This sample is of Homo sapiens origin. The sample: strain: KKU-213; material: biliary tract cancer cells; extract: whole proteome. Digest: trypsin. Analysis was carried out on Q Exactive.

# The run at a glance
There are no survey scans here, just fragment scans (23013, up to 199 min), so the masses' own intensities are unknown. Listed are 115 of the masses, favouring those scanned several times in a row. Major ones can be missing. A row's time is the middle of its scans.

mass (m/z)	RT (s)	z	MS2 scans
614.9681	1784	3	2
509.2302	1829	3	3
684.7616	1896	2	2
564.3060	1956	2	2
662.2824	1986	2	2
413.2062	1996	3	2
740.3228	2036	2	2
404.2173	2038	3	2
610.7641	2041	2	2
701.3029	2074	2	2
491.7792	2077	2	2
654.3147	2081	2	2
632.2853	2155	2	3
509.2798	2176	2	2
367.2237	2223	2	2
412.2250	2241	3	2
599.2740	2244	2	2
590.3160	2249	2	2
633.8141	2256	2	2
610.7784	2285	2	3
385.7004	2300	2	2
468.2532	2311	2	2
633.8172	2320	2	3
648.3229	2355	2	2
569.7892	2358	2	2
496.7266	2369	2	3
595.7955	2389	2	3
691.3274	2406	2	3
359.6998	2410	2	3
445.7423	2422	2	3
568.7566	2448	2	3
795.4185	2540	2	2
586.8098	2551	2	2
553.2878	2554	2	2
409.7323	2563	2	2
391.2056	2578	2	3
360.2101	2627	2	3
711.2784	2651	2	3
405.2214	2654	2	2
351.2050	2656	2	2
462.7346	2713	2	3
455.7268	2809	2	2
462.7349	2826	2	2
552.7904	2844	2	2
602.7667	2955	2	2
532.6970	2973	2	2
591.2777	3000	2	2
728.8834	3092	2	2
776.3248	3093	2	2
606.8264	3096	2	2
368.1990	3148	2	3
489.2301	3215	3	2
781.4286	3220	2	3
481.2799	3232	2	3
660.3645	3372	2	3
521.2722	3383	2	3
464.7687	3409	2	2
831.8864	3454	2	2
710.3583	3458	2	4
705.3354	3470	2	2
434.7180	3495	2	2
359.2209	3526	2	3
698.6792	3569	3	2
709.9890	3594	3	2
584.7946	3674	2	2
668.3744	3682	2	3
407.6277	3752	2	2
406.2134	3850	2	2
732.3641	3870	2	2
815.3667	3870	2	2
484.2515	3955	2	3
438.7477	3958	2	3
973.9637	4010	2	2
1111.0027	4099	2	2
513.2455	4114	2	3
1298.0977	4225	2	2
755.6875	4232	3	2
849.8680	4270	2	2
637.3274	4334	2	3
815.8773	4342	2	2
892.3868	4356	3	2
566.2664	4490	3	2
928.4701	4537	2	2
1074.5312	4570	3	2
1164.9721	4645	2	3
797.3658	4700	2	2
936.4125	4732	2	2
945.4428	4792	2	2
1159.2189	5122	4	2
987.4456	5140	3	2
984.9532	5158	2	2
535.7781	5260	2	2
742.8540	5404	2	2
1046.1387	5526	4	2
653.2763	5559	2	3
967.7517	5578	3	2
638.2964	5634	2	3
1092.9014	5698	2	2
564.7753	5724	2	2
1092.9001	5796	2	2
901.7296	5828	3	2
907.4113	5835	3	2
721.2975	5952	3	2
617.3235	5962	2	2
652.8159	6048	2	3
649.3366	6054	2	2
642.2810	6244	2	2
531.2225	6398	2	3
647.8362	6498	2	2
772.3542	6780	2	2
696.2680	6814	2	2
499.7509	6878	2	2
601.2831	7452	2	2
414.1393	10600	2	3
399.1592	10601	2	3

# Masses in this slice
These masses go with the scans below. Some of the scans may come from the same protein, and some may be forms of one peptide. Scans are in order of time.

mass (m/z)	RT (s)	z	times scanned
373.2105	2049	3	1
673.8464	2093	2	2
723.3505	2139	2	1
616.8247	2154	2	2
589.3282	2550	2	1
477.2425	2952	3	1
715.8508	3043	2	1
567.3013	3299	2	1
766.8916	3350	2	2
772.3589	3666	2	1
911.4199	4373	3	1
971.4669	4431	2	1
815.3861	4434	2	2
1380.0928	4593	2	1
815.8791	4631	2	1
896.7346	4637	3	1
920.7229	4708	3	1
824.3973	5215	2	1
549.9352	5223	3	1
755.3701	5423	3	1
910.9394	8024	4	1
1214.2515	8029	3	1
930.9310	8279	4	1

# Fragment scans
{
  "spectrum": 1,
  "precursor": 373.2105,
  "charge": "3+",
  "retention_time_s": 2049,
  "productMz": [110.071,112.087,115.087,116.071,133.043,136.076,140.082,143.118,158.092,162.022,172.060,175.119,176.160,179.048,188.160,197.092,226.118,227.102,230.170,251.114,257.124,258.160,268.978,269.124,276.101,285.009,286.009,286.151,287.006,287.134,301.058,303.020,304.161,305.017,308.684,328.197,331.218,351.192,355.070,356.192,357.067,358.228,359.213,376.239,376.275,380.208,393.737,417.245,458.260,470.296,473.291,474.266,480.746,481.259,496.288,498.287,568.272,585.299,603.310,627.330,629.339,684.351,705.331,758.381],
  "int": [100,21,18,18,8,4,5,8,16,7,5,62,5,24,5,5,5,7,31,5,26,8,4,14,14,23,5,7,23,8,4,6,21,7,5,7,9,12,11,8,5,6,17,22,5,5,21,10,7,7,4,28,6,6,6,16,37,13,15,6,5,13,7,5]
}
Likeliest peptide: (+229.16)-EREGLER
Probability correct: 0.99
Annotation:
- 112.087: imm. R-NH3
- 158.092: y1-NH3+
- 175.119: y1+
- 230.170: cleaved tag
- 258.160: b2++
- 286.151: y2-H2O+
- 287.134: y2-NH3+
- 304.161: y2+
- 331.218: a1+
- 351.192: b4++
- 359.213: b1+
- 380.208: y6++
- 417.245: y3+
- 474.266: y4+
- 498.287: b2-NH3+
- 585.299: y5-H2O+
- 603.310: y5+
- 627.330: b3-NH3+
- 684.351: b4-NH3+

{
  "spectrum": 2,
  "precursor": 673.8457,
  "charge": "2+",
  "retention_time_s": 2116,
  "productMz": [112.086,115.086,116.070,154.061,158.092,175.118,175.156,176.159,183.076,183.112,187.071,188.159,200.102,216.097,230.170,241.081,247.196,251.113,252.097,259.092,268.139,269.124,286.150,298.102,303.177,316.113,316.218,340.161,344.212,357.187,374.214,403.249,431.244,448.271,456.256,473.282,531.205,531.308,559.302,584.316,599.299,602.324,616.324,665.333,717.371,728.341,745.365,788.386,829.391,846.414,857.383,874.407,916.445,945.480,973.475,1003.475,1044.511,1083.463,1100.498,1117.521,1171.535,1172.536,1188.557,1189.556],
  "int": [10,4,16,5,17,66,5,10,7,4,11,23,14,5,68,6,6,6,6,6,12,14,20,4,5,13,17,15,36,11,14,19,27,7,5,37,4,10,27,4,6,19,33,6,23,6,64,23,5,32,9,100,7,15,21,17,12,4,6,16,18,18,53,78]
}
Likeliest peptide: (+229.16)-NSQGEEVAQR
Probability correct: 0.99
Annotation:
- 112.086: imm. R-NH3
- 158.092: y1-NH3+
- 175.118: y1+
- 187.071: internal-GE
- 200.102: internal-AQ
- 216.097: internal-SQ
- 230.170: cleaved tag
- 241.081: internal-EE-H2O
- 259.092: internal-EE
- 286.150: y2-NH3+
- 298.102: internal-GEE-H2O
- 303.177: y2+
- 316.113: internal-GEE
- 316.218: a1+
- 344.212: b1+
- 357.187: y3-NH3+
- 374.214: y3+
- 403.249: a2+
- 431.244: b2+
- 456.256: y4-NH3+
- 473.282: y4+
- 531.308: a3+
- 559.302: b3+
- 584.316: y5-H2O+
- 599.299: b4-NH3+
- 602.324: y5+
- 616.324: b4+
- 665.333: precursor-NH3++
- 717.371: a5+
- 728.341: b5-NH3+
- 745.365: b5+
- 788.386: y7+
- 846.414: a6+
- 857.383: b6-NH3+
- 874.407: b6+
- 916.445: y8+
- 945.480: a7+
- 973.475: b7+
- 1003.475: y9+
- 1044.511: b8+

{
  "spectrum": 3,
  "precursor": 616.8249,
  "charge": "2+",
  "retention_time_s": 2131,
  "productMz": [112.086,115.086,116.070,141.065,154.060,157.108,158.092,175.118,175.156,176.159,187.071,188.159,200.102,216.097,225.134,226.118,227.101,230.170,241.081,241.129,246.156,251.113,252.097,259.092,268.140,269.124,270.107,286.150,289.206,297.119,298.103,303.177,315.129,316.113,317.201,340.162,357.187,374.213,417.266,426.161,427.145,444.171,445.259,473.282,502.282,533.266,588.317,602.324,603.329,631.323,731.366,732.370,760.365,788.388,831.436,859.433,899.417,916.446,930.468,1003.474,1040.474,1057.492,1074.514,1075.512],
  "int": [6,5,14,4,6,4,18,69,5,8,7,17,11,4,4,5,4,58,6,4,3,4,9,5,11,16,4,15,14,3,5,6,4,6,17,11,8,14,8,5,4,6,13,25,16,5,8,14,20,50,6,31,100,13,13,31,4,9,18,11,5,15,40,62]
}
Compared with scan 2, the neutral mass is about 114.04 Da lighter. Shared peaks include scan 2's y1+, y2+, y3+, y4+, y5+, y7+ and y8+. Moved by the same mass: that scan's b2+ to 317.201 (b1+ here), b3+ to 445.259 (b2+ here), b4+ to 502.282 (b3+ here), b5+ to 631.323 (b4+ here), b6+ to 760.365 (b5+ here).
Likeliest peptide: (+229.16)-SQGEEVAQR
Probability correct: 0.99
Annotation:
- 112.086: imm. R-NH3
- 157.108: y1-H2O+
- 158.092: y1-NH3+
- 175.118: y1+
- 187.071: internal-GE
- 200.102: internal-AQ
- 230.170: cleaved tag
- 241.081: internal-EE-H2O
- 259.092: internal-EE
- 286.150: y2-NH3+
- 289.206: a1+
- 297.119: internal-QGE-H2O
- 298.103: internal-GEE-H2O
- 303.177: y2+
- 315.129: internal-QGE
- 316.113: internal-GEE
- 317.201: b1+
- 357.187: y3-NH3+
- 374.213: y3+
- 417.266: a2+
- 444.171: internal-QGEE
- 445.259: b2+
- 473.282: y4+
- 502.282: b3+
- 602.324: y5+
- 603.329: a4+
- 631.323: b4+
- 731.366: y6+
- 732.370: a5+
- 760.365: b5+
- 788.388: y7+
- 831.436: a6+
- 859.433: b6+
- 899.417: y8-NH3+
- 916.446: y8+
- 930.468: b7+

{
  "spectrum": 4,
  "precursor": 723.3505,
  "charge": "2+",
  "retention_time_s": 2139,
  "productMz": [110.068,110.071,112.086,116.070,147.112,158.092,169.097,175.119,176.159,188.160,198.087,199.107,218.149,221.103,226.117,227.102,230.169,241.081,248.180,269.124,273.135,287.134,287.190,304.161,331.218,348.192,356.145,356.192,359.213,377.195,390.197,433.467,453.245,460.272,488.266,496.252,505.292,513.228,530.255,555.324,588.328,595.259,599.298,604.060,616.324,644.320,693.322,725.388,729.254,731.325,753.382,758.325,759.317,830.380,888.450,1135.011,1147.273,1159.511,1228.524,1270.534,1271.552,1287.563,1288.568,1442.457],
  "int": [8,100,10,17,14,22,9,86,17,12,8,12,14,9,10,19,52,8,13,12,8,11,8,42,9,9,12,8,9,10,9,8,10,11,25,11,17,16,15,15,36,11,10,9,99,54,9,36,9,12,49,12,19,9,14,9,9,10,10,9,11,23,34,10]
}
Likeliest peptide: (+229.16)-GGGSQHYPEER
Probability correct: 0.99
Annotation:
- 110.071: imm. H
- 112.086: imm. R-NH3
- 158.092: y1-NH3+
- 175.119: y1+
- 199.107: internal-PE-CO
- 227.102: internal-PE
- 230.169: cleaved tag
- 287.134: y2-NH3+
- 287.190: b1+
- 304.161: y2+
- 356.145: internal-PEE
- 377.195: b6++
- 460.272: a4+
- 488.266: b4+
- 513.228: y4-NH3+
- 530.255: y4+
- 588.328: a5+
- 599.298: b5-NH3+
- 616.324: b5+
- 693.322: y5+
- 725.388: a6+
- 753.382: b6+
- 830.380: y6+
- 1159.511: y10+

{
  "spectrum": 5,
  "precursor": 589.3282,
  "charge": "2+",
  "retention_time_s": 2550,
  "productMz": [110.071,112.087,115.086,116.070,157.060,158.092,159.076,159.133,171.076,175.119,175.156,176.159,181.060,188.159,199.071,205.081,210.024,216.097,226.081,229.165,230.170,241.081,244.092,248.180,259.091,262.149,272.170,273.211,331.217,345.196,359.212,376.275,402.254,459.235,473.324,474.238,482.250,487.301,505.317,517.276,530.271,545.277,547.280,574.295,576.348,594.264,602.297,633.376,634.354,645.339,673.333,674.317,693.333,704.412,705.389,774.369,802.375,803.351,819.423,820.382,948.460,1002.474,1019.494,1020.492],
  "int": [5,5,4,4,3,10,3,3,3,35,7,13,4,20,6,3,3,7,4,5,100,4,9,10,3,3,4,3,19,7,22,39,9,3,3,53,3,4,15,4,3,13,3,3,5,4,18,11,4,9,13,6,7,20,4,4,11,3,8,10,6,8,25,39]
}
Likeliest peptide: (+229.16)-EDAGAEK(+229.16)
Probability correct: 0.99
Annotation:
- 230.170: cleaved tag
- 244.092: internal-DAG
- 331.217: a1+
- 359.212: b1+
- 376.275: y1+
- 474.238: b2+
- 487.301: y2-H2O+
- 505.317: y2+
- 517.276: a3+
- 545.277: b3+
- 602.297: b4+
- 633.376: y4+
- 645.339: a5+
- 673.333: b5+
- 704.412: y5+
- 802.375: b6+

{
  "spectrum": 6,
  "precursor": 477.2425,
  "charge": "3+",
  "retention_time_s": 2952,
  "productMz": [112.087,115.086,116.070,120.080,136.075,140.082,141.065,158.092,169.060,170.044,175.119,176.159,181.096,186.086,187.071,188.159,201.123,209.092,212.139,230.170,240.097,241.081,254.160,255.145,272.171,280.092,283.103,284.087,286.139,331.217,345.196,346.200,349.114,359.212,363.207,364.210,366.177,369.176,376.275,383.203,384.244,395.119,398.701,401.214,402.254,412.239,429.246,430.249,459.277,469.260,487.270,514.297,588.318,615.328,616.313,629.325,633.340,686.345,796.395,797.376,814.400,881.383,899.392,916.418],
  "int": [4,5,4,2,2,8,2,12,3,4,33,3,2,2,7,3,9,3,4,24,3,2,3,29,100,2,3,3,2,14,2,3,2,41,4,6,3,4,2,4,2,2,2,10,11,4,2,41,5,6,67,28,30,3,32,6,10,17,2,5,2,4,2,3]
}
Likeliest peptide: (+229.16)-EAGEQGDIEPR
Probability correct: 0.99
Annotation:
- 112.087: imm. R-NH3
- 158.092: y1-NH3+
- 169.060: internal-GE-H2O
- 175.119: y1+
- 186.086: internal-QG
- 187.071: internal-GE
- 230.170: cleaved tag
- 254.160: y2-H2O+
- 255.145: y2-NH3+
- 272.171: y2+
- 286.139: internal-GDI
- 331.217: a1+
- 359.212: b1+
- 383.203: y3-H2O+
- 398.701: y7-H2O++
- 401.214: y3+
- 402.254: a2+
- 412.239: b2-H2O+
- 430.249: b2+
- 459.277: a3+
- 469.260: b3-H2O+
- 487.270: b3+
- 514.297: y4+
- 588.318: a4+
- 616.313: b4+
- 629.325: y5+
- 686.345: y6+
- 796.395: y7-H2O+
- 797.376: y7-NH3+
- 814.400: y7+
- 899.392: b7-NH3+
- 916.418: b7+

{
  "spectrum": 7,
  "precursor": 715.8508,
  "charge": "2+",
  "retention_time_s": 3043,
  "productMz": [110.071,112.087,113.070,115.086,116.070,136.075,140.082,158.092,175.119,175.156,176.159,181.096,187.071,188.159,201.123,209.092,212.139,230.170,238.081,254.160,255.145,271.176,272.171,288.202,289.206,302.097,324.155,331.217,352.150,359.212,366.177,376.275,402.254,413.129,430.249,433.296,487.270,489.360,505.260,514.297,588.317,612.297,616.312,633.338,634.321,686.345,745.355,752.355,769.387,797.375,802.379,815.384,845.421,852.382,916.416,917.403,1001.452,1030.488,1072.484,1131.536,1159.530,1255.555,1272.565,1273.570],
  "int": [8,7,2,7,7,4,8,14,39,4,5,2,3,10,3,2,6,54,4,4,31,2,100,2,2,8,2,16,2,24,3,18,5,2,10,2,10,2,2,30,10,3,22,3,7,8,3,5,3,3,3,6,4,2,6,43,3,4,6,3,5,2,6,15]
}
Compared with scan 6, the neutral mass is about 0.98 Da heavier. The peaks in common include that scan's b1+, b2+, b3+, b4+, y1+, y2+, y4+ and y6+. Shifted by that mass: that scan's b7+ to 917.403, y7+ to 815.384.
Likeliest peptide: (+229.16)-EAGEQ(+0.98)GDIEPR
Probability correct: 0.99
Annotation:
- 112.087: imm. R-NH3
- 158.092: y1-NH3+
- 175.119: y1+
- 187.071: internal-GE
- 230.170: cleaved tag
- 254.160: y2-H2O+
- 255.145: y2-NH3+
- 272.171: y2+
- 302.097: internal-Q(+0.98)GD
- 331.217: a1+
- 359.212: b1+
- 402.254: a2+
- 430.249: b2+
- 487.270: b3+
- 514.297: y4+
- 588.317: a4+
- 612.297: y5-NH3+
- 616.312: b4+
- 686.345: y6+
- 745.355: b5+
- 797.375: y7-H2O+
- 802.379: b6+
- 815.384: y7+
- 917.403: b7+
- 1001.452: y9+
- 1030.488: b8+
- 1072.484: y10+
- 1131.536: a9+
- 1159.530: b9+

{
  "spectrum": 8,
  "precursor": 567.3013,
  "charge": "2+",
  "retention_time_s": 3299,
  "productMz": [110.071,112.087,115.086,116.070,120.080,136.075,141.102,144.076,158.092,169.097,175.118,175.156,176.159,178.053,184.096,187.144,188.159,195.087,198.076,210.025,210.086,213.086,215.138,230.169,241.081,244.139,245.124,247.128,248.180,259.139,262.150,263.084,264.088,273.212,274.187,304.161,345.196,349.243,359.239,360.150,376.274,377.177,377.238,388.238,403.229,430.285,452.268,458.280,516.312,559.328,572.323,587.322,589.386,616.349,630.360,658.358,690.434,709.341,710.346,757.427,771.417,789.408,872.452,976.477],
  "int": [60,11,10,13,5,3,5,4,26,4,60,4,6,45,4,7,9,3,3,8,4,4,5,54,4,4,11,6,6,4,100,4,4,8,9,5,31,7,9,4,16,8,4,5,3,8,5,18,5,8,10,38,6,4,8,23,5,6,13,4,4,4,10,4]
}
Likeliest peptide: (+229.16)-DLEAVN(+0.98)SR
Probability correct: 0.99
Annotation:
- 112.087: imm. R-NH3
- 158.092: y1-NH3+
- 175.118: y1+
- 230.169: cleaved tag
- 244.139: y2-H2O+
- 245.124: y2-NH3+
- 262.150: y2+
- 345.196: b1+
- 360.150: y3-NH3+
- 377.177: y3+
- 430.285: a2+
- 458.280: b2+
- 559.328: a3+
- 587.322: b3+
- 630.360: a4+
- 658.358: b4+
- 757.427: b5+
- 789.408: y7+
- 872.452: b6+

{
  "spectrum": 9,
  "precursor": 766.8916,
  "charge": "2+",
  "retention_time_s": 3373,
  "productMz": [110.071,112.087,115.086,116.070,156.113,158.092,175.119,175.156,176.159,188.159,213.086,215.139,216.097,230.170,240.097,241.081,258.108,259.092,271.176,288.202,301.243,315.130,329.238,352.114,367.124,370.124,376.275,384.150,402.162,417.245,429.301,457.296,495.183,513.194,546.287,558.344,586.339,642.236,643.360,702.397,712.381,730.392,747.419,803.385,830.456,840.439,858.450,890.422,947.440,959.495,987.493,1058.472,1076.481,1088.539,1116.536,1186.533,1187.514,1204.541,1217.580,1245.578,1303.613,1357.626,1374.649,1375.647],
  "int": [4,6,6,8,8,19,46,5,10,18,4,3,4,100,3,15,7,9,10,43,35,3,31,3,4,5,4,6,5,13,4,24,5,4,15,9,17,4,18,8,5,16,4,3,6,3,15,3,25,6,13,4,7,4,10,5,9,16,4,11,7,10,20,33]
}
Likeliest peptide: (+229.16)-VQEGSQEEELR
Probability correct: 0.99
Annotation:
- 112.087: imm. R-NH3
- 158.092: y1-NH3+
- 175.119: y1+
- 216.097: internal-SQ
- 230.170: cleaved tag
- 240.097: internal-QE-H2O
- 241.081: internal-EE-H2O
- 258.108: internal-QE
- 259.092: internal-EE
- 271.176: y2-NH3+
- 288.202: y2+
- 301.243: a1+
- 315.130: internal-QEG
- 329.238: b1+
- 402.162: internal-QEGS
- 417.245: y3+
- 429.301: a2+
- 457.296: b2+
- 546.287: y4+
- 558.344: a3+
- 586.339: b3+
- 643.360: b4+
- 702.397: a5+
- 712.381: b5-H2O+
- 730.392: b5+
- 803.385: y6+
- 830.456: a6+
- 840.439: b6-H2O+
- 858.450: b6+
- 890.422: y7+
- 947.440: y8+
- 959.495: a7+
- 987.493: b7+
- 1058.472: y9-H2O+
- 1076.481: y9+
- 1088.539: a8+
- 1116.536: b8+
- 1186.533: y10-H2O+
- 1187.514: y10-NH3+
- 1204.541: y10+
- 1217.580: a9+
- 1245.578: b9+

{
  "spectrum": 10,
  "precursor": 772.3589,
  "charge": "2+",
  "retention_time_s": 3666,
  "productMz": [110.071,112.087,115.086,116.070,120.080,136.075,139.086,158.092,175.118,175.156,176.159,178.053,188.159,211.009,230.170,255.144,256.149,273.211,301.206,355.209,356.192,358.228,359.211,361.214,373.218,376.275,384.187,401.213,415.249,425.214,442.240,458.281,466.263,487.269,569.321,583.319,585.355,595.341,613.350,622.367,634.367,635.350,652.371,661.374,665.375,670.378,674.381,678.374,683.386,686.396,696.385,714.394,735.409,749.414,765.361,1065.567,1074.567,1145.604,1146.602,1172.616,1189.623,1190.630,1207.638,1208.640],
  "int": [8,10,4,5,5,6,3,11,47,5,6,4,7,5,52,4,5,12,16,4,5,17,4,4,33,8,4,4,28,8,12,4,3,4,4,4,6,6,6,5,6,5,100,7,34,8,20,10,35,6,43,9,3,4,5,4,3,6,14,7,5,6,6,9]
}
Likeliest peptide: (+229.16)-AGGPTT(+79.97)PLS(+79.97)PTR
Probability correct: 0.95
Annotation:
- 112.087: imm. R-NH3
- 158.092: y1-NH3+
- 175.118: y1+
- 230.170: cleaved tag
- 273.211: a1+
- 301.206: b1+
- 355.209: y3-H2O+
- 356.192: y3-NH3+
- 358.228: b2+
- 373.218: y3+
- 415.249: b3+
- 442.240: y4-H3PO4+
- 585.355: a5+
- 595.341: b5-H2O+
- 613.350: b5+
- 652.371: y6-H3PO4+
- 696.385: b6-H3PO4+

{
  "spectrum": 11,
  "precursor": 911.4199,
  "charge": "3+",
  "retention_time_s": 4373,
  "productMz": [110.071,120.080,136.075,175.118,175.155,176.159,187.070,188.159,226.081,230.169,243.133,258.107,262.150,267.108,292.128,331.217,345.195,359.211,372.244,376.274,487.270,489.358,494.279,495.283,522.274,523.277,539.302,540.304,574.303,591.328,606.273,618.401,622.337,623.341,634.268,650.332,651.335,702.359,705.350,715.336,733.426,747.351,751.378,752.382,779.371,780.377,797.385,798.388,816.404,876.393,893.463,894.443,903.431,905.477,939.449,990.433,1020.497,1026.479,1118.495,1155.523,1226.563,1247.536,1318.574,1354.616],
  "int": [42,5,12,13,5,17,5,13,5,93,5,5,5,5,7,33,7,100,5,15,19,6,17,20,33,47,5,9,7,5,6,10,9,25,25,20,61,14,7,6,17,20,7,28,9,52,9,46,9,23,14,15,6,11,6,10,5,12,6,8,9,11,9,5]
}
Likeliest peptide: (+229.16)-DC(+57.02)ELENQEAHEQDGN(+0.98)DELK(+229.16)
Probability correct: 0.95
Annotation:
- 110.071: imm. H
- 230.169: cleaved tag
- 345.195: b1+
- 376.274: y1+
- 489.358: y2+
- 606.273: a3+
- 618.401: y3+
- 634.268: b3+
- 733.426: y4+
- 747.351: b4+
- 876.393: b5+
- 905.477: y6+
- 990.433: b6+
- 1020.497: y7+
- 1118.495: b7+
- 1247.536: b8+
- 1318.574: b9+

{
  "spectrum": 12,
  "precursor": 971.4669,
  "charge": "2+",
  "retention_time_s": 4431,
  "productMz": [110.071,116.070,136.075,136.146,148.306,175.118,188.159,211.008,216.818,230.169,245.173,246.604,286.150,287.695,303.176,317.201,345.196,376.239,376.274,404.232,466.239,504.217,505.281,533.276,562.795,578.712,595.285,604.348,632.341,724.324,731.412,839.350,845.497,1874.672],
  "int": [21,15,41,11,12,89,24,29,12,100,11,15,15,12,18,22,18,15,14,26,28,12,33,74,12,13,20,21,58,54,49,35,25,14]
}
Likeliest peptide: unidentified

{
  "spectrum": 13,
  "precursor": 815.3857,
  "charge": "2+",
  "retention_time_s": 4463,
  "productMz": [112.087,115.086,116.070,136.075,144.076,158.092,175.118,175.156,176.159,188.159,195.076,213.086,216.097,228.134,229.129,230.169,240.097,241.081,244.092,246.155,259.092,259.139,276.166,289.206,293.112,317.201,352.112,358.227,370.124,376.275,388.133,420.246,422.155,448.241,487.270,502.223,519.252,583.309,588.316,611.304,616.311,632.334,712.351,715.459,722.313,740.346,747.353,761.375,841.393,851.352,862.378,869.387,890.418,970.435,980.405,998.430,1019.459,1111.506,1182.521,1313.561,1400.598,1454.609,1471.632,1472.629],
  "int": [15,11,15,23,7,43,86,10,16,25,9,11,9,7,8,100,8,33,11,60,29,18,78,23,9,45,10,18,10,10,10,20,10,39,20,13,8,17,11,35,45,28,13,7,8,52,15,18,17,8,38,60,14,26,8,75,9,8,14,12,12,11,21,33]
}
Likeliest peptide: (+229.16)-SMYEEEINETR
Probability correct: 0.99
Annotation:
- 112.087: imm. R-NH3
- 136.075: imm. Y
- 158.092: y1-NH3+
- 175.118: y1+
- 216.097: internal-NE-CO
- 228.134: internal-IN
- 230.169: cleaved tag
- 241.081: internal-EE-H2O
- 244.092: internal-NE
- 259.092: internal-EE
- 259.139: y2-NH3+
- 276.166: y2+
- 289.206: a1+
- 293.112: internal-YE
- 317.201: b1+
- 370.124: internal-EEE-H2O
- 388.133: internal-EEE
- 420.246: a2+
- 422.155: internal-YEE
- 448.241: b2+
- 502.223: y4-NH3+
- 519.252: y4+
- 583.309: a3+
- 611.304: b3+
- 632.334: y5+
- 712.351: a4+
- 740.346: b4+
- 761.375: y6+
- 841.393: a5+
- 869.387: b5+
- 890.418: y7+
- 970.435: a6+
- 998.430: b6+
- 1019.459: y8+
- 1111.506: b7+
- 1182.521: y9+
- 1313.561: y10+

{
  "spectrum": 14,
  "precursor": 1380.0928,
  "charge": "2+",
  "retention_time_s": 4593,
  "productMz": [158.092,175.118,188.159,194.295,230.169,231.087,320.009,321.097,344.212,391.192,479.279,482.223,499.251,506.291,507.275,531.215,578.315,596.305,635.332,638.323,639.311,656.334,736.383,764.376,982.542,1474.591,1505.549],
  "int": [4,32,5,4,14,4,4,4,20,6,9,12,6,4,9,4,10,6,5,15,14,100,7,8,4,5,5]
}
Likeliest peptide: (+229.16)-NYAGEEEEEGSGSSEGFDPPATDR
Probability correct: 0.90
Annotation:
- 158.092: y1-NH3+
- 175.118: y1+
- 230.169: cleaved tag
- 344.212: b1+
- 391.192: y3+
- 479.279: a2+
- 482.223: internal-PPATD
- 507.275: b2+
- 578.315: b3+
- 635.332: b4+
- 638.323: y6-H2O+
- 639.311: y6-NH3+
- 656.334: y6+
- 736.383: a5+
- 764.376: b5+

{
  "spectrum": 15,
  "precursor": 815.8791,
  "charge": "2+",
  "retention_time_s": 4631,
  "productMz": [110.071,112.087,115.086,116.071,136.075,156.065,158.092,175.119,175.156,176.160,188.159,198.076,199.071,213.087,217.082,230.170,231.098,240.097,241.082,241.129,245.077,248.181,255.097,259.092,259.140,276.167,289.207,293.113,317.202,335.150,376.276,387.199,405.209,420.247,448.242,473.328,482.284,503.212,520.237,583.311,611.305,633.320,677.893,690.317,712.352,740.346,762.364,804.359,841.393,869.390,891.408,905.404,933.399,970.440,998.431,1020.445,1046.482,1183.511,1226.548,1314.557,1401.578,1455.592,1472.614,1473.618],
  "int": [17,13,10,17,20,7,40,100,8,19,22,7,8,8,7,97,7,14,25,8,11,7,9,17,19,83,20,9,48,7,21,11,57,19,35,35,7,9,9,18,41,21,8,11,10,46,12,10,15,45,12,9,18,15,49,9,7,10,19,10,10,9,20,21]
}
Against scan 13, this peptide measures about 0.99 Da heavier. The peaks in common include that scan's b1+, b2+, b3+, b4+, b5+, b6+, y1+ and y2+. Moved by the same mass: that scan's y4+ to 520.237, y5+ to 633.320, y6+ to 762.364, y7+ to 891.408, y8+ to 1020.445.
Likeliest peptide: (+229.16)-SMYEEEIN(+0.98)ETR
Probability correct: 0.99
Annotation:
- 112.087: imm. R-NH3
- 136.075: imm. Y
- 158.092: y1-NH3+
- 175.119: y1+
- 213.087: internal-ET-H2O
- 217.082: internal-N(+0.98)E-CO
- 230.170: cleaved tag
- 231.098: internal-ET
- 241.082: internal-EE-H2O
- 245.077: internal-N(+0.98)E
- 259.092: internal-EE
- 259.140: y2-NH3+
- 276.167: y2+
- 289.207: a1+
- 293.113: internal-YE
- 317.202: b1+
- 387.199: y3-H2O+
- 405.209: y3+
- 420.247: a2+
- 448.242: b2+
- 503.212: y4-NH3+
- 520.237: y4+
- 583.311: a3+
- 611.305: b3+
- 633.320: y5+
- 712.352: a4+
- 740.346: b4+
- 762.364: y6+
- 841.393: a5+
- 869.390: b5+
- 891.408: y7+
- 970.440: a6+
- 998.431: b6+
- 1020.445: y8+
- 1183.511: y9+
- 1226.548: b8+
- 1314.557: y10+

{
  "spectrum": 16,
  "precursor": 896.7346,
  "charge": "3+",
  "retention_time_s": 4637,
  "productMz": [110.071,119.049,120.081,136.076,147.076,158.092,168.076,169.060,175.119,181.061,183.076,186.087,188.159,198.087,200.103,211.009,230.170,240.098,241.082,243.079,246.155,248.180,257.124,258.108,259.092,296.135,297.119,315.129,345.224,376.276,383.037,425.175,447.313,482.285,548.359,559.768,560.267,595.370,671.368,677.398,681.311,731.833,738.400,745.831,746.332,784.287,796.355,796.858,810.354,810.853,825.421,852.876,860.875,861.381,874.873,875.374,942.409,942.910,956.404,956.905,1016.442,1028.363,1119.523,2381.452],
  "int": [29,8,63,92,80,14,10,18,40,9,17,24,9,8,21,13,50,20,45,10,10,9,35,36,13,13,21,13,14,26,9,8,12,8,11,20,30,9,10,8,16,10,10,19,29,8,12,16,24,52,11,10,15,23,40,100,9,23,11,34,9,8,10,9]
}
Likeliest peptide: (+229.16)-SSQREEGDNEEEEYFVAQGQQ
Probability correct: 0.90
Annotation:
- 120.081: imm. F
- 136.076: imm. Y
- 147.076: y1+
- 230.170: cleaved tag
- 257.124: y2-H2O+
- 258.108: y2-NH3+
- 315.129: y3-NH3+
- 559.768: b8++
- 671.368: b4-NH3+
- 681.311: b10++
- 745.831: b11++
- 746.332: b11++ 13C
- 810.354: b12++
- 874.873: b13++
- 956.404: b14++

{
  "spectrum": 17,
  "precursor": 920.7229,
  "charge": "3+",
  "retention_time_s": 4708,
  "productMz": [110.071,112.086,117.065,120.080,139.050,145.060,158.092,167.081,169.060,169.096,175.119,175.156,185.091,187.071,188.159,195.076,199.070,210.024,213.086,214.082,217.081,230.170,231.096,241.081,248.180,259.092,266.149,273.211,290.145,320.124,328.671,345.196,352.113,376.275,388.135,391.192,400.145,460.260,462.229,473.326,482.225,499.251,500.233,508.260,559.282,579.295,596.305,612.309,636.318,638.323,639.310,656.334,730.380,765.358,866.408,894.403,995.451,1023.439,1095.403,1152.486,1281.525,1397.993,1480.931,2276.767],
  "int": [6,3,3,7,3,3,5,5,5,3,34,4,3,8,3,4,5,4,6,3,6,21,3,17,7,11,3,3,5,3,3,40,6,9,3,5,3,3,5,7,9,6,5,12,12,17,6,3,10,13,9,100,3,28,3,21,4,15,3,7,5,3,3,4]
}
Relative to scan 14, this peptide measures about 0.98 Da heavier. The peaks in common include that scan's y1+, y3+ and y6+. Shifted by that mass: that scan's b1+ to 345.196, b2+ to 508.260, b3+ to 579.295, b4+ to 636.318, b5+ to 765.358.
Likeliest peptide: (+229.16)-N(+0.98)YAGEEEEEGSGSSEGFDPPATDR
Probability correct: 0.99
Annotation:
- 112.086: imm. R-NH3
- 117.065: internal-GS-CO
- 120.080: imm. F
- 145.060: internal-GS
- 158.092: y1-NH3+
- 169.060: internal-GE-H2O
- 169.096: internal-PA
- 175.119: y1+
- 185.091: internal-DP-CO
- 187.071: internal-GE
- 199.070: internal-SE-H2O
- 213.086: internal-DP
- 217.081: internal-SE
- 230.170: cleaved tag
- 231.096: internal-EE-CO
- 241.081: internal-EE-H2O
- 259.092: internal-EE
- 266.149: internal-PPA
- 290.145: y2+
- 320.124: internal-GFD
- 328.671: y6++
- 345.196: b1+
- 388.135: internal-EEE
- 391.192: y3+
- 462.229: y4+
- 482.225: internal-PPATD
- 508.260: b2+
- 559.282: y5+
- 579.295: b3+
- 636.318: b4+
- 638.323: y6-H2O+
- 639.310: y6-NH3+
- 656.334: y6+
- 765.358: b5+
- 866.408: a6+
- 894.403: b6+
- 995.451: a7+
- 1023.439: b7+
- 1152.486: b8+
- 1281.525: b9+

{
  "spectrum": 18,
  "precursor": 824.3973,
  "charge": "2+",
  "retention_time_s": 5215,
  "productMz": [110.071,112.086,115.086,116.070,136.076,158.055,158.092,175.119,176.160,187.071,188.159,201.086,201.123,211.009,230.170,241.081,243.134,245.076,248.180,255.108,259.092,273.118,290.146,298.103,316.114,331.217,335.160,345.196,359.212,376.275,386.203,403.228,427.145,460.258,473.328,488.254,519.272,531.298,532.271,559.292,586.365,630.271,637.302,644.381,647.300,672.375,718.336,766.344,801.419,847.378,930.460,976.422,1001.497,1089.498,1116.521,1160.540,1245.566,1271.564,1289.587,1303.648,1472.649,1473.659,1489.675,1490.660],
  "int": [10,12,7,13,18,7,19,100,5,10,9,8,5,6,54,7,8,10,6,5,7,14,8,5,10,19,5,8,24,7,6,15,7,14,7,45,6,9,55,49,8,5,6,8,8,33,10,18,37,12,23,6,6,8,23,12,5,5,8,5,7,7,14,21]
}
Likeliest peptide: (+229.16)-EEALEEADELDR
Probability correct: 0.99
Annotation:
- 112.086: imm. R-NH3
- 158.092: y1-NH3+
- 175.119: y1+
- 187.071: internal-AD
- 201.086: internal-EA
- 230.170: cleaved tag
- 241.081: internal-EE-H2O
- 243.134: internal-LE
- 245.076: internal-DE
- 259.092: internal-EE
- 273.118: y2-NH3+
- 290.146: y2+
- 298.103: internal-EAD-H2O
- 316.114: internal-EAD
- 331.217: a1+
- 359.212: b1+
- 386.203: y3-NH3+
- 403.228: y3+
- 460.258: a2+
- 488.254: b2+
- 531.298: a3+
- 532.271: y4+
- 559.292: b3+
- 630.271: y5-NH3+
- 644.381: a4+
- 647.300: y5+
- 672.375: b4+
- 718.336: y6+
- 801.419: b5+
- 847.378: y7+
- 930.460: b6+
- 976.422: y8+
- 1001.497: b7+
- 1089.498: y9+
- 1116.521: b8+
- 1160.540: y10+
- 1245.566: b9+
- 1271.564: y11-H2O+
- 1289.587: y11+

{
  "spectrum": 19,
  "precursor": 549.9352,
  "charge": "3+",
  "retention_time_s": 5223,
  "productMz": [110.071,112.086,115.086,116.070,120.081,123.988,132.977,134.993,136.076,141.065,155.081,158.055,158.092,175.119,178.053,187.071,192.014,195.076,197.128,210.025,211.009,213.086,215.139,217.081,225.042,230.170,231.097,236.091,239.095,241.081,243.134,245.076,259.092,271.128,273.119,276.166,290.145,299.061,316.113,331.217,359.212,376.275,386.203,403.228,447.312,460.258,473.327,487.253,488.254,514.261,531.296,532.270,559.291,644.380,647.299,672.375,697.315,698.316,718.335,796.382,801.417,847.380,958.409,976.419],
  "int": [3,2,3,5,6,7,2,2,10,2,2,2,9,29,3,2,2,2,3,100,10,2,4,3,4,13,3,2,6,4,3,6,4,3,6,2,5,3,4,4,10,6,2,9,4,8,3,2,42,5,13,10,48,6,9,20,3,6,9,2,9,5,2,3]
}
The same neutral mass as scan 18, in a different charge state and at about the same time. Shared peaks include that scan's y1+, y2+, y3+, y4+, y5+, y6+, y7+ and y8+.
Likeliest peptide: (+229.16)-EEALEEADELDR
Probability correct: 0.99
Annotation:
- 112.086: imm. R-NH3
- 158.092: y1-NH3+
- 175.119: y1+
- 187.071: internal-AD
- 215.139: internal-LE-CO
- 217.081: internal-DE-CO
- 230.170: cleaved tag
- 231.097: internal-EE-CO
- 241.081: internal-EE-H2O
- 243.134: internal-LE
- 245.076: internal-DE
- 259.092: internal-EE
- 273.119: y2-NH3+
- 290.145: y2+
- 316.113: internal-EAD
- 331.217: a1+
- 359.212: b1+
- 386.203: y3-NH3+
- 403.228: y3+
- 460.258: a2+
- 488.254: b2+
- 514.261: y4-H2O+
- 531.296: a3+
- 532.270: y4+
- 559.291: b3+
- 644.380: a4+
- 647.299: y5+
- 672.375: b4+
- 718.335: y6+
- 801.417: b5+
- 847.380: y7+
- 958.409: y8-H2O+
- 976.419: y8+

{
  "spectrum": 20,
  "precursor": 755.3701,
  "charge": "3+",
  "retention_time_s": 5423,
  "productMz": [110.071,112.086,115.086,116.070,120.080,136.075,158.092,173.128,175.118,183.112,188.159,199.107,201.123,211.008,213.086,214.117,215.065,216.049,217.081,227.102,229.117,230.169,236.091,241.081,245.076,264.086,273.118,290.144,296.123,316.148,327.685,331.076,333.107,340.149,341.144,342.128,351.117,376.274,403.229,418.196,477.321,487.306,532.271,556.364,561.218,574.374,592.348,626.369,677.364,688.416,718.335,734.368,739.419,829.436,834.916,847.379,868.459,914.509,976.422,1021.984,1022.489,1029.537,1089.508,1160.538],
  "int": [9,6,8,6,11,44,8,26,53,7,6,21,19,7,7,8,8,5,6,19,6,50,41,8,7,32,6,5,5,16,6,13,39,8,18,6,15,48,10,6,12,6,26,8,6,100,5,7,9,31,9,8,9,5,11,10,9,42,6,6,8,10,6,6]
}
Against scan 19, this peptide measures about 616.30 Da heavier. The peaks in common include that scan's y1+, y2+, y3+, y4+, y6+, y7+ and y8+.
Likeliest peptide: (+229.16)-M(+15.99)LAEREEALEEADELDR
Probability correct: 0.99
Annotation:
- 112.086: imm. R-NH3
- 158.092: y1-NH3+
- 175.118: y1+
- 230.169: cleaved tag
- 273.118: y2-NH3+
- 290.144: y2+
- 403.229: y3+
- 532.271: y4+
- 626.369: b4-CH4SO+
- 718.335: y6+
- 829.436: b5-NH3+
- 847.379: y7+
- 976.422: y8+
- 1089.508: y9+
- 1160.538: y10+

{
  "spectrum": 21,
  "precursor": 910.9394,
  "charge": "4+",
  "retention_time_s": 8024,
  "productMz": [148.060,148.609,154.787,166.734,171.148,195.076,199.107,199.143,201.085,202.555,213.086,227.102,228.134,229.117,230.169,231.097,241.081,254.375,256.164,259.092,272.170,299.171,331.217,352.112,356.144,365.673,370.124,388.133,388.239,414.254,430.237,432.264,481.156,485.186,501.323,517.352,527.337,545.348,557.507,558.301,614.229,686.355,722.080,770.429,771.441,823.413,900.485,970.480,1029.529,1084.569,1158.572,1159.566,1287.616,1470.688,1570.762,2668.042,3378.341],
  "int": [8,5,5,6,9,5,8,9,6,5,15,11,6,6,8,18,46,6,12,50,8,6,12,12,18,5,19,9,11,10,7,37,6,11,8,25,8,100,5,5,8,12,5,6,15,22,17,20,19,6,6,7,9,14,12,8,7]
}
Likeliest peptide: (+229.16)-TTIPEEEEEEEEAAGVVVEEELFHQQGTPR
Probability correct: 0.99
Annotation:
- 171.148: internal-VV-CO
- 199.107: internal-TP
- 199.143: internal-VV
- 201.085: internal-EA
- 227.102: internal-PE
- 228.134: internal-AGV
- 229.117: internal-VE
- 230.169: cleaved tag
- 231.097: internal-EE-CO
- 241.081: internal-EE-H2O
- 256.164: internal-GVV
- 259.092: internal-EE
- 272.170: y2+
- 299.171: internal-AAGV
- 331.217: b1+
- 356.144: internal-PEE
- 370.124: internal-EEE-H2O
- 388.133: internal-EEE
- 414.254: b2-H2O+
- 430.237: y4+
- 432.264: b2+
- 485.186: internal-PEEE
- 517.352: a3+
- 527.337: b3-H2O+
- 545.348: b3+
- 558.301: y5+
- 614.229: internal-PEEEE
- 686.355: y6+
- 771.441: b5+
- 823.413: y7+
- 900.485: b6+
- 970.480: y8+
- 1029.529: b7+
- 1158.572: b8+
- 1159.566: b8+ 13C
- 1287.616: b9+
- 1470.688: y12+

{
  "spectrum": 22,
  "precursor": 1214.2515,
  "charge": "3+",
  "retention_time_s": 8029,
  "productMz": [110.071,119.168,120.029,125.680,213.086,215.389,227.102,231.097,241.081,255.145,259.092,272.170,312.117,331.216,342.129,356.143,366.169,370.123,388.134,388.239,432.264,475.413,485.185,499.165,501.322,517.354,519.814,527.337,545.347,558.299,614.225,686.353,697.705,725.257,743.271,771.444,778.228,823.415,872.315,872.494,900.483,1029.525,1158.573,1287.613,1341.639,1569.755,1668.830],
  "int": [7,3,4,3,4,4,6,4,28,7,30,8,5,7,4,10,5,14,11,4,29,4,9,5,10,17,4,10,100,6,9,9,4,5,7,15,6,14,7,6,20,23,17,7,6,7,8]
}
The same neutral mass as scan 21, at another charge and at about the same time. Shared peaks include scan 21's b6+, b7+, b8+, b9+, y2+, y5+, y6+ and y7+.
Likeliest peptide: (+229.16)-TTIPEEEEEEEEAAGVVVEEELFHQQGTPR
Probability correct: 0.99
Annotation:
- 110.071: imm. H
- 227.102: internal-PE
- 231.097: internal-EE-CO
- 241.081: internal-EE-H2O
- 255.145: y2-NH3+
- 259.092: internal-EE
- 272.170: y2+
- 331.216: b1+
- 356.143: internal-PEE
- 370.123: internal-EEE-H2O
- 388.134: internal-EEE
- 432.264: b2+
- 485.185: internal-PEEE
- 517.354: a3+
- 527.337: b3-H2O+
- 545.347: b3+
- 558.299: y5+
- 614.225: internal-PEEEE
- 686.353: y6+
- 743.271: internal-PEEEEE
- 771.444: b5+
- 823.415: y7+
- 872.494: a6+
- 900.483: b6+
- 1029.525: b7+
- 1158.573: b8+
- 1287.613: b9+
- 1341.639: y11+
- 1569.755: y13+
- 1668.830: y14+

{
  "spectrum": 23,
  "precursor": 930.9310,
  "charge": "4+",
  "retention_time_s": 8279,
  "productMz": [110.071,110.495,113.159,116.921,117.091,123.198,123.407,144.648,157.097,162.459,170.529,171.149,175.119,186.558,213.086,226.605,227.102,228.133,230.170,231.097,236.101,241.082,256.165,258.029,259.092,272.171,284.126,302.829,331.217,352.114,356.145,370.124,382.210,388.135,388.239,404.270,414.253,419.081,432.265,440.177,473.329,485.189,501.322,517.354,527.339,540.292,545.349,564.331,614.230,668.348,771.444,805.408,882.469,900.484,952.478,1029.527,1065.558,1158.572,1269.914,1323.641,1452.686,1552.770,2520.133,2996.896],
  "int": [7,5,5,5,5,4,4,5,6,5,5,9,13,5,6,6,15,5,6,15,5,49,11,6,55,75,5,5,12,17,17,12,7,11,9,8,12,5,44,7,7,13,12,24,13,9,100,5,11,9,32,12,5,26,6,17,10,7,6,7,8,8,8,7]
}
Against scan 22, this peptide measures about 79.96 Da heavier. The peaks in common include that scan's b1+, b2+, b3+, b5+, b6+, b7+, b8+ and y2+.
Likeliest peptide: (+229.16)-TTIPEEEEEEEEAAGVVVEEELFHQQGT(+79.97)PR
Probability correct: 0.99
Annotation:
- 110.071: imm. H
- 157.097: internal-GV
- 175.119: y1+
- 227.102: internal-PE
- 228.133: internal-AGV
- 230.170: cleaved tag
- 231.097: internal-EE-CO
- 241.082: internal-EE-H2O
- 256.165: internal-GVV
- 259.092: internal-EE
- 272.171: y2+
- 331.217: b1+
- 356.145: internal-PEE
- 370.124: internal-EEE-H2O
- 388.135: internal-EEE
- 404.270: a2+
- 414.253: b2-H2O+
- 432.265: b2+
- 485.189: internal-PEEE
- 517.354: a3+
- 527.339: b3-H2O+
- 540.292: y5-H3PO4+
- 545.349: b3+
- 614.230: internal-PEEEE
- 668.348: y6-H3PO4+
- 771.444: b5+
- 805.408: y7-H3PO4+
- 882.469: b6-H2O+
- 900.484: b6+
- 952.478: y8-H3PO4+
- 1029.527: b7+
- 1065.558: y9-H3PO4+
- 1158.572: b8+
- 1323.641: y11-H3PO4+
- 1452.686: y12-H3PO4+

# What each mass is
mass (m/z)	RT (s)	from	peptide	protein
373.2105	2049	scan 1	(+229.16)-EREGLER	FYCO1
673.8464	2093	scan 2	(+229.16)-NSQGEEVAQR	LMNB1
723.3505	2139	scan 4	(+229.16)-GGGSQHYPEER	SLTM
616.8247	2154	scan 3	(+229.16)-SQGEEVAQR	LMNB1
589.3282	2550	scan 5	(+229.16)-EDAGAEK(+229.16)	UNC45A
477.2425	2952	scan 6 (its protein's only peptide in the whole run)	(+229.16)-EAGEQGDIEPR	G3BP1 (rests on one peptide)
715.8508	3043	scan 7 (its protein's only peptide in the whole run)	(+229.16)-EAGEQ(+0.98)GDIEPR	G3BP1 (rests on one peptide)
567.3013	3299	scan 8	(+229.16)-DLEAVN(+0.98)SR	CCDC167
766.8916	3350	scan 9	(+229.16)-VQEGSQEEELR	FYCO1
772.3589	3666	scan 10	(+229.16)-AGGPTT(+79.97)PLS(+79.97)PTR	LMNB1
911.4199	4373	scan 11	(+229.16)-DC(+57.02)ELENQEAHEQDGN(+0.98)DELK(+229.16)	SLTM
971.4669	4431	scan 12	unknown	-
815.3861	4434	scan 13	(+229.16)-SMYEEEINETR	LMNB1
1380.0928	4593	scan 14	(+229.16)-NYAGEEEEEGSGSSEGFDPPATDR	YBX3
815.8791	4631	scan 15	(+229.16)-SMYEEEIN(+0.98)ETR	LMNB1
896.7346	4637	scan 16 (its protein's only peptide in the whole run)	(+229.16)-SSQREEGDNEEEEYFVAQGQQ	SLC35C2 (rests on one peptide)
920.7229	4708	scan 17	(+229.16)-N(+0.98)YAGEEEEEGSGSSEGFDPPATDR	YBX3
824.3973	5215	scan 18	(+229.16)-EEALEEADELDR	NOL12
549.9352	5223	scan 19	(+229.16)-EEALEEADELDR	NOL12
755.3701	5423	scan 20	(+229.16)-M(+15.99)LAEREEALEEADELDR	NOL12
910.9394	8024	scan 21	(+229.16)-TTIPEEEEEEEEAAGVVVEEELFHQQGTPR	LMNB1
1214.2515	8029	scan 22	(+229.16)-TTIPEEEEEEEEAAGVVVEEELFHQQGTPR	LMNB1
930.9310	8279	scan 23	(+229.16)-TTIPEEEEEEEEAAGVVVEEELFHQQGT(+79.97)PR	LMNB1

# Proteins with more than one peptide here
- Scans 1 and 9: 2 peptides of FYVE and coiled-coil domain-containing protein 1 (FYCO1, Q9BQS8). These scans cover residues 605-615 and 943-949 of its 1478 residues.
- Scans 2, 3, 10, 13, 15, 21, 22 and 23: 5 peptides of Lamin-B1 (LMNB1, P20700). These scans cover residues 15-26, 210-220, 533-542 and 548-577 of its 586 residues.
- Scans 4 and 11: 2 peptides of SAFB-like transcription modulator (SLTM, Q9NWH9). These scans cover residues 106-124 and 941-951 of its 1034 residues.
- Scans 18, 19 and 20: 2 peptides of Nucleolar protein 12 (NOL12, Q9UGY1). These scans cover residues 71-87 of its 213 residues.